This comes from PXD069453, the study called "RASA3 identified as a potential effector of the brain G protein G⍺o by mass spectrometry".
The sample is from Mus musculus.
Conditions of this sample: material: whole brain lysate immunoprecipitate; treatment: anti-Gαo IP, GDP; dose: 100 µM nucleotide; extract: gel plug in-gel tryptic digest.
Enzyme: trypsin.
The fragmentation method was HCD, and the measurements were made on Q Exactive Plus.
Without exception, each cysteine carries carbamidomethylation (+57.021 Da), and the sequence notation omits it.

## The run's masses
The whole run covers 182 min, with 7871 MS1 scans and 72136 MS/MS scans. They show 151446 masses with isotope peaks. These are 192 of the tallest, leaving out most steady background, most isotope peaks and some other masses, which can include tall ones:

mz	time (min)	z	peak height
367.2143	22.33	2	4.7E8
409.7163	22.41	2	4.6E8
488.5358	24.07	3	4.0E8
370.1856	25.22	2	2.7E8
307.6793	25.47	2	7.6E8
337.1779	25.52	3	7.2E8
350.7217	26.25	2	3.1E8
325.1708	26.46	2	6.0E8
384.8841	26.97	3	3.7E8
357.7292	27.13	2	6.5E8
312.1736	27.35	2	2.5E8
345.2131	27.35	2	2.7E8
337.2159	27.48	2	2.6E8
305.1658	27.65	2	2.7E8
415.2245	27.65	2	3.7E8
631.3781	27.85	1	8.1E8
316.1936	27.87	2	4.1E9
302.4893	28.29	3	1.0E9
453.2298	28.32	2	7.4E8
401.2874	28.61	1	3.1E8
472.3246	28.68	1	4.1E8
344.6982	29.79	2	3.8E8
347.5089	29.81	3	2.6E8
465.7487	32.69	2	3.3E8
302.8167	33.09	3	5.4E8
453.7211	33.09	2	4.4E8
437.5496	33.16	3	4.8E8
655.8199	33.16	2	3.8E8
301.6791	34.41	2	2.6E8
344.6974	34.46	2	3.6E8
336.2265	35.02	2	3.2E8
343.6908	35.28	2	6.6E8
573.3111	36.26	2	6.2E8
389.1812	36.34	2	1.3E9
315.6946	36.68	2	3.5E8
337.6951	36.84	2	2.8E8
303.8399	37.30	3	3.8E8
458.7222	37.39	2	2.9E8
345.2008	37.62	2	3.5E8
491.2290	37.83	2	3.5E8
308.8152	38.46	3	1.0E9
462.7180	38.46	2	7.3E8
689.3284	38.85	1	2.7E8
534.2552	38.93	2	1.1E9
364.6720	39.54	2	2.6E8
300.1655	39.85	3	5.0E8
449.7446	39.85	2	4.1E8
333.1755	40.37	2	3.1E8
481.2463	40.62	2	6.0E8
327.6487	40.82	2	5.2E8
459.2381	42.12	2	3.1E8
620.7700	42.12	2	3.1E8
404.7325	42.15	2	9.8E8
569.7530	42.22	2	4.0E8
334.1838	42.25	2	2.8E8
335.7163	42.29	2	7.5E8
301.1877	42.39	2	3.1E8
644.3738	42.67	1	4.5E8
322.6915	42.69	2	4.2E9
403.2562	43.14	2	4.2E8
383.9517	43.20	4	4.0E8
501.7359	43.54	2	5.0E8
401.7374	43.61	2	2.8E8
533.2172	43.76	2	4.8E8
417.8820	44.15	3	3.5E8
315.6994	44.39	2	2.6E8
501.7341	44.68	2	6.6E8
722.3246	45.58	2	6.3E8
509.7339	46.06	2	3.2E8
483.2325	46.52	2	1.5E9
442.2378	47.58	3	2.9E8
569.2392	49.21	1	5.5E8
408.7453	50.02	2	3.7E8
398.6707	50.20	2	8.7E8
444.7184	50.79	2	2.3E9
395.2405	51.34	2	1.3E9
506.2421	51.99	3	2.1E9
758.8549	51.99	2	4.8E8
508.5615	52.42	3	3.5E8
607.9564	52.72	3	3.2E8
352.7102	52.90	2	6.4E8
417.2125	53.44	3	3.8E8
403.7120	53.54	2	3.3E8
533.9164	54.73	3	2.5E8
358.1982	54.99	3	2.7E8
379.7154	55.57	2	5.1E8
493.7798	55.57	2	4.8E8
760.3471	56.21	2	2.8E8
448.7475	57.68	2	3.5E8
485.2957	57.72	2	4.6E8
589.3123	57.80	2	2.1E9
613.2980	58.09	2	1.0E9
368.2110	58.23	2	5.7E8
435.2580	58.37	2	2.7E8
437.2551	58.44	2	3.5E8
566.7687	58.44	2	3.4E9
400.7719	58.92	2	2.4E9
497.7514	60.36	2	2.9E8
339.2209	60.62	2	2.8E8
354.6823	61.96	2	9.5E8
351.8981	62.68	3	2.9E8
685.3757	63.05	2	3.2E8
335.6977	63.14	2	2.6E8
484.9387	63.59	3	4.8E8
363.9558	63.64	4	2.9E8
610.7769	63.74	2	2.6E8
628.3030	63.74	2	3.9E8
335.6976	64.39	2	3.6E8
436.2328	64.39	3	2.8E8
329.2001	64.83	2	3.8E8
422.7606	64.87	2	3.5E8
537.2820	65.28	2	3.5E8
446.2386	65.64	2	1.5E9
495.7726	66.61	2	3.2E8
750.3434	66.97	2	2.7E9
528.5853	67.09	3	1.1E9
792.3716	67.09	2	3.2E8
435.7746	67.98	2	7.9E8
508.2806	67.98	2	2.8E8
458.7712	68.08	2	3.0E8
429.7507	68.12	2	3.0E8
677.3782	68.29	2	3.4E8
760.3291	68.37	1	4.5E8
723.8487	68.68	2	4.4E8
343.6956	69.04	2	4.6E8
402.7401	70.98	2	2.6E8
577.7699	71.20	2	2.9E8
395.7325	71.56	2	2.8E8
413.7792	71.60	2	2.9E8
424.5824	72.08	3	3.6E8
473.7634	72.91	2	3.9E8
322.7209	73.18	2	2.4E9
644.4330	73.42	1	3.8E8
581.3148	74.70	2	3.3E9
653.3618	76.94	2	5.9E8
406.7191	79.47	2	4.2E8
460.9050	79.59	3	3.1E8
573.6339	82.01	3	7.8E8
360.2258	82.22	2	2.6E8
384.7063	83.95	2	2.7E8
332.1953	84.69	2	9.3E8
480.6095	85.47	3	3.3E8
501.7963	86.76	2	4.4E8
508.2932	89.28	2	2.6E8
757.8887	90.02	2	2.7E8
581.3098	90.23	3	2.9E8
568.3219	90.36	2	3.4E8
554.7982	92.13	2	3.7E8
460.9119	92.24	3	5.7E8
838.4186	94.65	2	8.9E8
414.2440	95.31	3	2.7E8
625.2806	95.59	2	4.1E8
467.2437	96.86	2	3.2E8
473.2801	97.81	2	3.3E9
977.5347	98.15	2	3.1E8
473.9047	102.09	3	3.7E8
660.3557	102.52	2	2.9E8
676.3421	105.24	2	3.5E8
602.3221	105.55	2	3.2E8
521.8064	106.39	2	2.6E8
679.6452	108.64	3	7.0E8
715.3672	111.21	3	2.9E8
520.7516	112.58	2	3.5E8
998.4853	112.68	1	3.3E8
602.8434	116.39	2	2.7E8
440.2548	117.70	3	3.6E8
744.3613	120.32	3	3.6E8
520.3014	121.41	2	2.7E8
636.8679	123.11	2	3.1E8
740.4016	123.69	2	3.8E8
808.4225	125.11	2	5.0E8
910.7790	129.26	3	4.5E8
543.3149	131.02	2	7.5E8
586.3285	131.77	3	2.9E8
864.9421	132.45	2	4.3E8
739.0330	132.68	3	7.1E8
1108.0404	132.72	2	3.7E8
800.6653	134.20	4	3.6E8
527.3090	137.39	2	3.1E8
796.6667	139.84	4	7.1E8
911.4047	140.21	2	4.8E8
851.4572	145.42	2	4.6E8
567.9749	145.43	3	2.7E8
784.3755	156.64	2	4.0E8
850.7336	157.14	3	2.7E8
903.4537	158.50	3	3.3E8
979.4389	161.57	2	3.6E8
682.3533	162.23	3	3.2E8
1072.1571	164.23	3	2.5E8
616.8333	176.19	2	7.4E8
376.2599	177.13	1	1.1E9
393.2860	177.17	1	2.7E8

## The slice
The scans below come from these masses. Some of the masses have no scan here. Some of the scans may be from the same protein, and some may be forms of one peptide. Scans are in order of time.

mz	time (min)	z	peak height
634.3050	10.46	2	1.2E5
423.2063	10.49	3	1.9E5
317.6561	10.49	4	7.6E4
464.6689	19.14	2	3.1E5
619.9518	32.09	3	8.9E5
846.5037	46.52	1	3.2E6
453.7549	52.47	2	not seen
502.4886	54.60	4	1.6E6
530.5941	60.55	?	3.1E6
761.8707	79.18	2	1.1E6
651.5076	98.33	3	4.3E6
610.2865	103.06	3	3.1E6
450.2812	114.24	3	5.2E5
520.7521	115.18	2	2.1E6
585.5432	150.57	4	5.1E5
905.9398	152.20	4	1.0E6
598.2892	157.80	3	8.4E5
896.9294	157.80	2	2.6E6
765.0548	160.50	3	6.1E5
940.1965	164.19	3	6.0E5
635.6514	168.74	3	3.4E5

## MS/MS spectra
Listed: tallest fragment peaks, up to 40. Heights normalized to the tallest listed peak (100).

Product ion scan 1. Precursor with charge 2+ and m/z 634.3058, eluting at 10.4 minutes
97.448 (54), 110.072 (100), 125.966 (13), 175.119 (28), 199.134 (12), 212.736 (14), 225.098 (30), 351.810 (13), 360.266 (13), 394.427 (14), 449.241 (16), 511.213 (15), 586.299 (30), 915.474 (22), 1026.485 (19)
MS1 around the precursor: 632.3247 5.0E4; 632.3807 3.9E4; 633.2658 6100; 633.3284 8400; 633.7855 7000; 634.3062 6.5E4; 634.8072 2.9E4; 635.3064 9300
Possible peptides:
1) HSQTIDHHHR, 90%
From: Regulating synaptic membrane exocytosis 2 (Rims2, D9HP81)
Labelled peaks: y(1)+ 175.12, y(3)+ 449.24, y(4)+ 586.30, b(2)+ 225.10, y(8)-NH3+ 1026.49, immonium H 110.07

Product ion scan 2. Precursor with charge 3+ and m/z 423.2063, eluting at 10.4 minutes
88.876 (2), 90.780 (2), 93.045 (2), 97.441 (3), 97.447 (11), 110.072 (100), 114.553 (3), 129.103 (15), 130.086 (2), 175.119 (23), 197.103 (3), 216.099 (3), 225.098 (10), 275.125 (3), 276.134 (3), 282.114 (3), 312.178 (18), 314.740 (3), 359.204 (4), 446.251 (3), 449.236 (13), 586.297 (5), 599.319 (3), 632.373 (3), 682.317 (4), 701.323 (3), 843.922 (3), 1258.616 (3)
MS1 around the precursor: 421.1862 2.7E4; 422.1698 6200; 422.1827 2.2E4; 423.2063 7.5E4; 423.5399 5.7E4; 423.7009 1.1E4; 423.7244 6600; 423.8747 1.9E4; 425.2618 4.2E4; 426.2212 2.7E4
Same neutral mass as scan 1, in a different charge state and at about the same time. Shared peaks include scan 1's b(2)+, y(1)+, y(3)+ and y(4)+.
Possible peptides:
1) HSQTIDHHHR, 99%
From: Regulating synaptic membrane exocytosis 2 (Rims2, D9HP81)
Labelled peaks: y(1)+ 175.12, y(2)+ 312.18, y(3)+ 449.24, y(4)+ 586.30, y(5)+ 701.32, b(2)+ 225.10, b(6)+ 682.32, a(2)+ 197.10, SQ internal 216.10, HH internal 275.13, immonium H 110.07

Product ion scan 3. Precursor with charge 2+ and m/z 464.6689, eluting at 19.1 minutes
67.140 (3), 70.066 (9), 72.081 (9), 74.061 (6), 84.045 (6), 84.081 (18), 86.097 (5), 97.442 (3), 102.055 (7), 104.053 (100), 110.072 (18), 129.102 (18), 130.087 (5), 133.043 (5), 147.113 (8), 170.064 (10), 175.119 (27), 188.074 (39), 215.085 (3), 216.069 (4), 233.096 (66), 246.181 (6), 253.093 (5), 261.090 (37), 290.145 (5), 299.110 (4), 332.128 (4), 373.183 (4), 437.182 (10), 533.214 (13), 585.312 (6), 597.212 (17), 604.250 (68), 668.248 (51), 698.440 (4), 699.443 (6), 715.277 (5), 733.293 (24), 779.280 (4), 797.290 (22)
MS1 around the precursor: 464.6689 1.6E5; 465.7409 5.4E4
Possible peptides:
1) MEACM[+15.9949]DR, 99%
From: Guanine nucleotide-binding protein G(I)/G(S)/G(O) subunit gamma-4 (Gng4, P50153)
Labelled peaks: y(1)+ 175.12, y(2)+ 290.15, y(3)+ 437.18, y(4)+ 597.21, y(4)++ 299.11, y(5)+ 668.25, y(6)+ 797.29, b(2)+ 261.09, b(3)+ 332.13, y(3)-CH4SO+ 373.18, y(4)-CH4SO+ 533.21, y(5)-CH4SO+ 604.25, y(6)-CH4SO+ 733.29, y(6)-H2O+ 779.28, a(2)+ 233.10, immonium E-H2O 84.05, immonium E 102.06, immonium M 104.05, immonium C(cam) 133.04

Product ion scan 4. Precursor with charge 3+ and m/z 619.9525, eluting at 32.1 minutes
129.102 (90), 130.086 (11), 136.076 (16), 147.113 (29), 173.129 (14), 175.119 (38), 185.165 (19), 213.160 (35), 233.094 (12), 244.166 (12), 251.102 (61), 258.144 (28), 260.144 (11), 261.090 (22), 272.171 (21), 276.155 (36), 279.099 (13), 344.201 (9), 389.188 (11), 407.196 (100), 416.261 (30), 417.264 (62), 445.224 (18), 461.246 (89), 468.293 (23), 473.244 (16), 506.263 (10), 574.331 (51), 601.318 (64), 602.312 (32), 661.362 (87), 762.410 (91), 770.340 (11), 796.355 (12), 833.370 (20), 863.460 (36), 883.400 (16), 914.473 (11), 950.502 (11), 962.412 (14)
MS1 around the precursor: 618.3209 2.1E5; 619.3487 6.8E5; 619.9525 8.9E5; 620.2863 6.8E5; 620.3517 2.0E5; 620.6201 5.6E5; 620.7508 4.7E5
Possible peptides:
1) MKEGM[+15.9949]SNNSTTSISQAR, 95%
2) M[+15.9949]KEGMSNNSTTSISQAR, 5%
From: Guanine nucleotide-binding protein G(I)/G(S)/G(O) subunit gamma-4 (Gng4, P50153)
Labelled peaks for the first candidate: y(1)+ 175.12, y(4)+ 461.25, y(5)+ 574.33, y(6)+ 661.36, y(7)+ 762.41, y(8)+ 863.46, y(9)+ 950.50, b(2)+ 260.14, b(3)+ 389.19, b(16)-H2O++ 833.37

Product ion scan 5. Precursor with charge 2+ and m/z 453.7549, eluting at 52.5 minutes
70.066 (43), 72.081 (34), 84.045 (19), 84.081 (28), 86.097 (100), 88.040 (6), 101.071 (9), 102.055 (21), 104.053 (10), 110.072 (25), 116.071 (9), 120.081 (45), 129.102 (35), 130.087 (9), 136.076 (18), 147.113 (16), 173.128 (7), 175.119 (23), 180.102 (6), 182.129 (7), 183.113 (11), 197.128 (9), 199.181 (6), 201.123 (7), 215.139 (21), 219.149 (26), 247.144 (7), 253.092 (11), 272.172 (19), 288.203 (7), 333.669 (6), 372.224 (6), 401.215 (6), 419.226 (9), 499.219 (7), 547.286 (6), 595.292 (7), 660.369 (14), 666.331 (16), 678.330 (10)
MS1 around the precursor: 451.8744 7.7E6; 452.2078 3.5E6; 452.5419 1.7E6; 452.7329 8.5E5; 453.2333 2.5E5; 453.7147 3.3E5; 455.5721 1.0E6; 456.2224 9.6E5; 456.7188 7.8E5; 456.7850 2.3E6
Possible peptides:
1) FVIQGAGSK, 99%
From: Stalled ribosome sensor GCN1 (Gcn1, E9PVA8)
Labelled peaks: y(1)+ 147.11, y(5)+ 419.23, y(6)+ 547.29, y(7)+ 660.37, b(2)+ 247.14, y(1)-H2O+ 129.10, y(1)-NH3+ 130.09, y(5)-H2O+ 401.22, a(2)+ 219.15, immonium V 72.08, immonium Q-NH3 84.05, immonium K-NH3 84.08, immonium L/I 86.10, immonium Q 101.07, immonium F 120.08

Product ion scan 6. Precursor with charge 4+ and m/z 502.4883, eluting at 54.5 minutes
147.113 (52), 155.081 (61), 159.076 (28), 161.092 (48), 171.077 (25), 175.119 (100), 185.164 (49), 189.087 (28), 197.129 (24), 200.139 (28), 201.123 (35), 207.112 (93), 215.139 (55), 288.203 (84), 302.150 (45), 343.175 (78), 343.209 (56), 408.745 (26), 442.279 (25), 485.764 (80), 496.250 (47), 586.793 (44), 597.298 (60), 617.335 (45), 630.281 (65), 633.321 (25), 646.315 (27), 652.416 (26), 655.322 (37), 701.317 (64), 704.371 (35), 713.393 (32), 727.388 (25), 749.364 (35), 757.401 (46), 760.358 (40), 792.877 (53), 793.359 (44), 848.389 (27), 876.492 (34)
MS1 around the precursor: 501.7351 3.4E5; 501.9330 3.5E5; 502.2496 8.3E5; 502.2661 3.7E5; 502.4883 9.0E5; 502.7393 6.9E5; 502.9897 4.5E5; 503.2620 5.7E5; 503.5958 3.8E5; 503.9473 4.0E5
Possible peptides:
1) TSSFSSTHSDSRPNPPFR, 90%
From: Actin-binding LIM protein 1 (Ablim1, Q8K4G5)
Labelled peaks: y(1)+ 175.12, y(6)+ 727.39, y(8)++ 485.76, y(10)++ 586.79, y(11)++ 655.32, y(13)++ 749.36, y(14)++ 792.88, b(2)+ 189.09, y(11)-H2O++ 646.32, b(2)-H2O+ 171.08, a(2)+ 161.09

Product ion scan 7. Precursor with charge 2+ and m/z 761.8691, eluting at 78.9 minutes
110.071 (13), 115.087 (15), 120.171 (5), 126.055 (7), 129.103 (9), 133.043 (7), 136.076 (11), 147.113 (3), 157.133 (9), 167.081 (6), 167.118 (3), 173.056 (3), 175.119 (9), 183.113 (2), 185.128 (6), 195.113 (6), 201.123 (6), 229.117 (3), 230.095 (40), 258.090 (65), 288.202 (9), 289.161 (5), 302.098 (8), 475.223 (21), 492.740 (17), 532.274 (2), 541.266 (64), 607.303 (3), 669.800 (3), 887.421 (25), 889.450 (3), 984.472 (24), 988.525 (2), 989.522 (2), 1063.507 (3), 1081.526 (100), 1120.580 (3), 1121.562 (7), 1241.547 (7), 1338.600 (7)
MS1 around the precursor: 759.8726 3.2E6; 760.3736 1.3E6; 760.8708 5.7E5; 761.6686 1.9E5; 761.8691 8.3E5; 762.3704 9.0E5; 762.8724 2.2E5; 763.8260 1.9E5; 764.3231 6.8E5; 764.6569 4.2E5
Possible peptides:
1) ALPCPPPSLDGENR, 99%
From: Rho guanine nucleotide exchange factor 11 (Arhgef11, Q68FM7)
Labelled peaks: y(1)+ 175.12, y(2)+ 289.16, y(4)+ 475.22, y(8)+ 887.42, y(9)+ 984.47, y(9)++ 492.74, y(10)+ 1081.53, y(10)++ 541.27, y(11)+ 1241.55, y(12)+ 1338.60, b(2)+ 185.13, y(10)-H2O+ 1063.51, b(2)-H2O+ 167.12, a(2)+ 157.13, DG internal 173.06, SL-H2O internal 183.11, PP internal 195.11, SL internal 201.12, LD internal 229.12, PC-CO internal 230.10, PC internal 258.09, DGE internal 302.10, PPPSLD internal 607.30, immonium C(cam) 133.04

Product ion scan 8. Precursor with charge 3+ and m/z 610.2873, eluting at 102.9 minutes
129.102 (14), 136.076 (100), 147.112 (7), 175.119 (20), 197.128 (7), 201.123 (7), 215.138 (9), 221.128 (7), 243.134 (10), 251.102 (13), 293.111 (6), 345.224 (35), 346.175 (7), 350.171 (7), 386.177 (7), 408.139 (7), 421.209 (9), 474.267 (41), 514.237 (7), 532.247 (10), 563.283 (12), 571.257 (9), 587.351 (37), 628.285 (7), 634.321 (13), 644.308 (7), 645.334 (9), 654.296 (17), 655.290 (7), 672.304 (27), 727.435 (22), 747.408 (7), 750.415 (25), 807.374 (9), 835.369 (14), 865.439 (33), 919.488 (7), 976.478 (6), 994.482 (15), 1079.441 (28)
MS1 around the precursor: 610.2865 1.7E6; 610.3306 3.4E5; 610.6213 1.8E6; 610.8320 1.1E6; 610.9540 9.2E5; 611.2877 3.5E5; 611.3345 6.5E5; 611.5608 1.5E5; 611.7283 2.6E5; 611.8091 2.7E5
Possible peptides:
1) NRDQGTYEDYLEGLR, 99%
From: Myosin light chain 6B (Myl6b, Q8CI43)
Labelled peaks: y(1)+ 175.12, y(3)+ 345.22, y(4)+ 474.27, y(5)+ 587.35, y(6)+ 750.42, y(7)+ 865.44, y(8)+ 994.48, b(3)+ 386.18, b(4)+ 514.24, b(5)+ 571.26, b(6)+ 672.30, b(7)+ 835.37, b(9)+ 1079.44, y(8)-H2O+ 976.48, b(6)-H2O+ 654.30, a(6)+ 644.31, a(7)+ 807.37, LE-CO internal 215.14, LE internal 243.13, YE internal 293.11, YED internal 408.14, immonium Y 136.08

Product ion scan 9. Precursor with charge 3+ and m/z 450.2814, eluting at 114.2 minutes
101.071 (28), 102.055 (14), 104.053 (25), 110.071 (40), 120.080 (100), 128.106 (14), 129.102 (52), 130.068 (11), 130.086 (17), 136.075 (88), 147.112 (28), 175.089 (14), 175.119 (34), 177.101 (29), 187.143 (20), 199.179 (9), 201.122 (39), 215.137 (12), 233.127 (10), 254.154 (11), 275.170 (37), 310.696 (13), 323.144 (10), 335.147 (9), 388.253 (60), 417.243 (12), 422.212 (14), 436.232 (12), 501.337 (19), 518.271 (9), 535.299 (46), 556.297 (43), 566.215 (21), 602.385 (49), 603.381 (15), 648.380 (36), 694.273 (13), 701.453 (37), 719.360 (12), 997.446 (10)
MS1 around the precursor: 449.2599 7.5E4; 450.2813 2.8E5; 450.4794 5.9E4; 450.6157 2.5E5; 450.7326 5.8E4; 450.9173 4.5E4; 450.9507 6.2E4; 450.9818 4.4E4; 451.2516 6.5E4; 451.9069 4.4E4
Possible peptides:
1) VGHQLIVTILGAK, 99%
From: Regulating synaptic membrane exocytosis 2 (Rims2, D9HP81)
Labelled peaks: y(1)+ 147.11, y(3)+ 275.17, y(4)+ 388.25, y(5)+ 501.34, y(6)+ 602.39, y(7)+ 701.45, b(4)+ 422.21, b(5)+ 535.30, b(6)+ 648.38, y(1)-NH3+ 130.09, y(2)-NH3+ 201.12, b(5)-NH3+ 518.27, a(2)+ 129.10, TI-CO internal 187.14, TI internal 215.14, GHQ internal 323.14, GHQL internal 436.23, immonium Q 101.07, immonium H 110.07

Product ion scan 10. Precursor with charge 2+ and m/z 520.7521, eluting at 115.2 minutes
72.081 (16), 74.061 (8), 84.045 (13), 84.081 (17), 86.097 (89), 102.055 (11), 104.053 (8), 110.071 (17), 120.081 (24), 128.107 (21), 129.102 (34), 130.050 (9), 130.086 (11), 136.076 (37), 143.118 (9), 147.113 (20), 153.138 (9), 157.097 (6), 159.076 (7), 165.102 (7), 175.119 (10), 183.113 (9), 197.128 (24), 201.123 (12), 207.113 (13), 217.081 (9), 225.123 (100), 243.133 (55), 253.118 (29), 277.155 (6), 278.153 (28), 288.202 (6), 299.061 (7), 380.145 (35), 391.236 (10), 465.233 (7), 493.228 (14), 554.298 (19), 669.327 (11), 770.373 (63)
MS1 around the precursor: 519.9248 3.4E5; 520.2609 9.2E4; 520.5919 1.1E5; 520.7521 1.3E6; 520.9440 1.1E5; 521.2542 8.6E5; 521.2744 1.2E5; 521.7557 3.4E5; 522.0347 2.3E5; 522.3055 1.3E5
Possible peptides:
1) ELEDMYLK, 98%
From: Switch-associated protein 70 (Swap70, Q6A028)
Labelled peaks: y(1)+ 147.11, y(4)+ 554.30, y(5)+ 669.33, b(2)+ 243.13, y(1)-H2O+ 129.10, y(1)-NH3+ 130.09, b(2)-H2O+ 225.12, a(1)+ 102.06, YL internal 277.16, immonium E-H2O 84.05, immonium K-NH3 84.08, immonium L/I 86.10, immonium M 104.05, immonium Y 136.08

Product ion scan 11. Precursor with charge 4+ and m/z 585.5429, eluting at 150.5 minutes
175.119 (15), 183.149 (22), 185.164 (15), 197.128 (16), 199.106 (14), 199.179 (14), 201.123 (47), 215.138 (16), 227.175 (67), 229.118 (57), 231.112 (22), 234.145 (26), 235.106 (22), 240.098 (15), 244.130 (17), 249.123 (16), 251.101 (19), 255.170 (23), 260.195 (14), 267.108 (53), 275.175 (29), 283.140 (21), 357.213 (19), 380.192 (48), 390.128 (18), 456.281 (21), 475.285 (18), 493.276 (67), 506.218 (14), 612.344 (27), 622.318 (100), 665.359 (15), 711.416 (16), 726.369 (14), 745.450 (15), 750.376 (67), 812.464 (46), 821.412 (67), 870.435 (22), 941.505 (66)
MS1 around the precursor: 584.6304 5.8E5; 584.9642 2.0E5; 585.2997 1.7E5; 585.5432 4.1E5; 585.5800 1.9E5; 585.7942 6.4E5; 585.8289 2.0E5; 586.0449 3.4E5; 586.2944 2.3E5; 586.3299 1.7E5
Possible peptides: unassigned

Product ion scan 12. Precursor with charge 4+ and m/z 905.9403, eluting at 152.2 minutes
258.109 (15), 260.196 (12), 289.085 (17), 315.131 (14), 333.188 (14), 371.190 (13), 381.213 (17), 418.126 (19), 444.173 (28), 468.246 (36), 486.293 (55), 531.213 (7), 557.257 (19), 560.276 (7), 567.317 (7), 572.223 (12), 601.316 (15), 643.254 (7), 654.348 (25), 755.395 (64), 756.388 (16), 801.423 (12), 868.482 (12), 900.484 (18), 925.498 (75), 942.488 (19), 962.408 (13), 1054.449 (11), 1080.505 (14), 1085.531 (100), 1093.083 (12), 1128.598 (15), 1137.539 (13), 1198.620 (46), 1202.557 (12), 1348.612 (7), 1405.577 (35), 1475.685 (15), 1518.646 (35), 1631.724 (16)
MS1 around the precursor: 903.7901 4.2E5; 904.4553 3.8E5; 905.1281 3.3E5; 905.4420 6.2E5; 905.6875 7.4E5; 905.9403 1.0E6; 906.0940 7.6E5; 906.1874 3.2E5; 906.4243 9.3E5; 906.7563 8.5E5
Possible peptides: unassigned
Some peaks fit a peptide that may have been co-isolated: ADQELMTYSHDNIICGITSVSFSK/3 at m/z 906.09, with b(3)+ 315.13, y(3)+ 381.21, b(4)+ 444.17, y(4)+ 468.25, b(5)+ 557.26, y(5)+ 567.32, y(6)+ 654.35, y(7)+ 755.40, y(8)+ 868.48, y(9)+ 925.50, y(10)+ 1085.53, y(11)+ 1198.62, b(12)+ 1405.58, b(13)+ 1518.65

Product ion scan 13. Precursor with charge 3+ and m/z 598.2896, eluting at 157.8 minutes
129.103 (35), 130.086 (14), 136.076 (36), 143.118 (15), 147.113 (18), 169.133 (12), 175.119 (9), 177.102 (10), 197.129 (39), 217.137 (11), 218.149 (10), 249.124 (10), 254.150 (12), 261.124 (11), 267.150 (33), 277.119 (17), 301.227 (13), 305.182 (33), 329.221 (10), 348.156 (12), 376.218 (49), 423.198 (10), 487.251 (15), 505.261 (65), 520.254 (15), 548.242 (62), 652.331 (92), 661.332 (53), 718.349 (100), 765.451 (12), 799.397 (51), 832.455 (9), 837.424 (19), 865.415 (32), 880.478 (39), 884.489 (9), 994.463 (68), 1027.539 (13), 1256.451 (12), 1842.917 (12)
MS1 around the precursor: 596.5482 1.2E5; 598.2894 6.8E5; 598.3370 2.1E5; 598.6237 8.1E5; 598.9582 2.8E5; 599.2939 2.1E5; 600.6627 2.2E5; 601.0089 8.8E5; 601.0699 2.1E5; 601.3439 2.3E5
Possible peptides:
1) [-17.0265]-QLADHLGFEFFEASAK, 99%
From: Ras-related protein Rab-3A (Rab3a, P63011)
Labelled peaks: y(1)+ 147.11, y(2)+ 218.15, y(3)+ 305.18, y(4)+ 376.22, y(5)+ 505.26, y(6)+ 652.33, y(7)+ 799.40, b(5)+ 548.24, b(6)+ 661.33, b(7)+ 718.35, b(8)+ 865.42, b(9)+ 994.46, y(1)-H2O+ 129.10, y(1)-NH3+ 130.09, y(5)-H2O+ 487.25, a(2)+ 197.13, a(5)+ 520.25, a(8)+ 837.42, FE-CO internal 249.12, FE internal 277.12, FEA internal 348.16, DHLG internal 423.20

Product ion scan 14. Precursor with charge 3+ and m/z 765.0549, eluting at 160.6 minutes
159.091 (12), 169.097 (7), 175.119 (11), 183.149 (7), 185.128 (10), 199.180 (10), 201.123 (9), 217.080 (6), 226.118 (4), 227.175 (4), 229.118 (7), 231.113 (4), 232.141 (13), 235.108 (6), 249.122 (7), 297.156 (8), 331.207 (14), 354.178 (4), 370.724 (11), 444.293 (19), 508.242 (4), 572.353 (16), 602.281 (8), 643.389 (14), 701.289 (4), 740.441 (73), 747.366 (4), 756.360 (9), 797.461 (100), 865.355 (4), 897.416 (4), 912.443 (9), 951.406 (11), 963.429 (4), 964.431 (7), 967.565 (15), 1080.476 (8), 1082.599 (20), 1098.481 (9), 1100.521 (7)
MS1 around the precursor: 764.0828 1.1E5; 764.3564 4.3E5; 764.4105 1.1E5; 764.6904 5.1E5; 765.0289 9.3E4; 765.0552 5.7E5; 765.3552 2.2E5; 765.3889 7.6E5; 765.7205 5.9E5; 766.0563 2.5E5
Possible peptides:
1) LASDSQFSDFLDGLGPAQLVGR, 99%
From: Regulating synaptic membrane exocytosis 2 (Rims2, D9HP81)
Labelled peaks: y(1)+ 175.12, y(2)+ 232.14, y(3)+ 331.21, y(4)+ 444.29, y(5)+ 572.35, y(6)+ 643.39, y(7)+ 740.44, y(7)++ 370.72, y(8)+ 797.46, y(10)+ 967.57, y(11)+ 1082.60, b(2)+ 185.13, b(6)+ 602.28, b(9)+ 951.41, b(10)+ 1098.48, b(10)-H2O+ 1080.48, PA internal 169.10, LD-CO internal 201.12, GPA internal 226.12, LD internal 229.12, FS internal 235.11, PAQ internal 297.16, GPAQ internal 354.18

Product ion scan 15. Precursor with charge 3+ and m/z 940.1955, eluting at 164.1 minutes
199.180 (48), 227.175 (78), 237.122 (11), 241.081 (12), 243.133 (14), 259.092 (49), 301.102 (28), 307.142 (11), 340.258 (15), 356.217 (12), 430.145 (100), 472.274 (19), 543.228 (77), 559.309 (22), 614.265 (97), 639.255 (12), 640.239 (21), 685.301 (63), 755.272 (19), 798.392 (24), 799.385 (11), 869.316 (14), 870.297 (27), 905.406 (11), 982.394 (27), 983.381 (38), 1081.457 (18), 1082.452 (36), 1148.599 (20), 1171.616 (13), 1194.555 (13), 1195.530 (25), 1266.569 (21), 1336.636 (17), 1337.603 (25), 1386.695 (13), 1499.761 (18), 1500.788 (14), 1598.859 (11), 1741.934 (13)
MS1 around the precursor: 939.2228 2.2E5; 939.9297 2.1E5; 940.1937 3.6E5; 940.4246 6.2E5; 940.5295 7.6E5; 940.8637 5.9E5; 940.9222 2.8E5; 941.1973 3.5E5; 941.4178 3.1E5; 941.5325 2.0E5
Possible peptides:
1) LLIEPTAGVALAAVLSQHFQTVSPEVK, 90%
From: Serine racemase (Srr, Q9QZX7)
Labelled peaks: y(4)+ 472.27, y(5)+ 559.31, y(10)+ 1171.62, y(12)+ 1386.70, y(13)+ 1499.76, y(14)+ 1598.86, b(2)+ 227.18, b(3)+ 340.26, a(2)+ 199.18, LIE internal 356.22

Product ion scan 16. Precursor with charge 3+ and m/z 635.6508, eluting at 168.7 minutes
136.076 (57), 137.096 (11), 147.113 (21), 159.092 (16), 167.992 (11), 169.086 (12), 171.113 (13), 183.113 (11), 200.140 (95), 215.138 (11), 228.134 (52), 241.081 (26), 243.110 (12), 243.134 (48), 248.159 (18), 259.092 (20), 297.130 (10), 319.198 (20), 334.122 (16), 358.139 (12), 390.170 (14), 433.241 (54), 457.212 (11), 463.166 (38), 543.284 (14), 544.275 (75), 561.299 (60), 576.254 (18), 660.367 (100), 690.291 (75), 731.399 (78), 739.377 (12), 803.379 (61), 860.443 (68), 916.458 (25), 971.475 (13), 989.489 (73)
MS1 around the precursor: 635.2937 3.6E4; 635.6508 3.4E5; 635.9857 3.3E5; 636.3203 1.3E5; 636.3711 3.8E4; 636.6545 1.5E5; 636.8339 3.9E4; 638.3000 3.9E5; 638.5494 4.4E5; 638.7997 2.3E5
Possible peptides:
1) NIWM[+15.9949]ELLEEAVQNATK, 99%
From: Rho guanine nucleotide exchange factor 11 (Arhgef11, Q68FM7)
Labelled peaks: y(1)+ 147.11, y(2)+ 248.16, y(3)+ 319.20, y(4)+ 433.24, y(5)+ 561.30, y(6)+ 660.37, y(7)+ 731.40, y(8)+ 860.44, y(9)+ 989.49, b(2)+ 228.13, b(5)+ 690.29, b(6)+ 803.38, b(7)+ 916.46, y(5)-H2O+ 543.28, y(5)-NH3+ 544.28, y(9)-H2O+ 971.48, b(6)-CH4SO+ 739.38, a(2)+ 200.14, AV internal 171.11, EL-CO internal 215.14, EE-H2O internal 241.08, QN internal 243.11, EL internal 243.13, EE internal 259.09, WM[+15.9949] internal 334.12, M[+15.9949]EL internal 390.17, WM[+15.9949]E internal 463.17, immonium W 159.09

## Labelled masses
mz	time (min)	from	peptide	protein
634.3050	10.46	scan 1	HSQTIDHHHR	Rims2
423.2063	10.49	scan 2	HSQTIDHHHR	Rims2
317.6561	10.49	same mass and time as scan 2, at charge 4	HSQTIDHHHR	Rims2
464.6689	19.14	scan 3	MEACM[+15.9949]DR	Gng4
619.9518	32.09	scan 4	MKEGM[+15.9949]SNNSTTSISQAR (site uncertain)	Gng4
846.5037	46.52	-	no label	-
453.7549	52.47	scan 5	FVIQGAGSK	Gcn1
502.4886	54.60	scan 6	TSSFSSTHSDSRPNPPFR	Ablim1
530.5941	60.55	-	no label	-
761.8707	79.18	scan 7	ALPCPPPSLDGENR	Arhgef11
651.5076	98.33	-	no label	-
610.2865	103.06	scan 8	NRDQGTYEDYLEGLR	Myl6b
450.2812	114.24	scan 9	VGHQLIVTILGAK	Rims2
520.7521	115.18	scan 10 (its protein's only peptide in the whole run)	ELEDMYLK	Swap70 (rests on one peptide)
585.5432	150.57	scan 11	no label	-
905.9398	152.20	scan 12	no label	-
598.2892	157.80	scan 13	[-17.0265]-QLADHLGFEFFEASAK	Rab3a
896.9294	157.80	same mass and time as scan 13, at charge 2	[-17.0265]-QLADHLGFEFFEASAK	Rab3a
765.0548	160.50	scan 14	LASDSQFSDFLDGLGPAQLVGR	Rims2
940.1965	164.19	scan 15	LLIEPTAGVALAAVLSQHFQTVSPEVK	Srr
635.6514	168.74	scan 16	NIWM[+15.9949]ELLEEAVQNATK	Arhgef11

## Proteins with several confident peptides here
- Scans 1, 2, 9 and 14: 3 peptides of Regulating synaptic membrane exocytosis 2 (Rims2, D9HP81). These scans cover residues 787-799, 1054-1063 and 1390-1411 of its 1572 residues.
- Scans 3 and 4: 2 peptides of Guanine nucleotide-binding protein G(I)/G(S)/G(O) subunit gamma-4 (Gng4, P50153). These scans cover residues 1-17 and 25-31 of its 75 residues.
- Scans 7 and 16: 2 peptides of Rho guanine nucleotide exchange factor 11 (Arhgef11, Q68FM7). These scans cover residues 1098-1113 and 1191-1204 of its 1552 residues.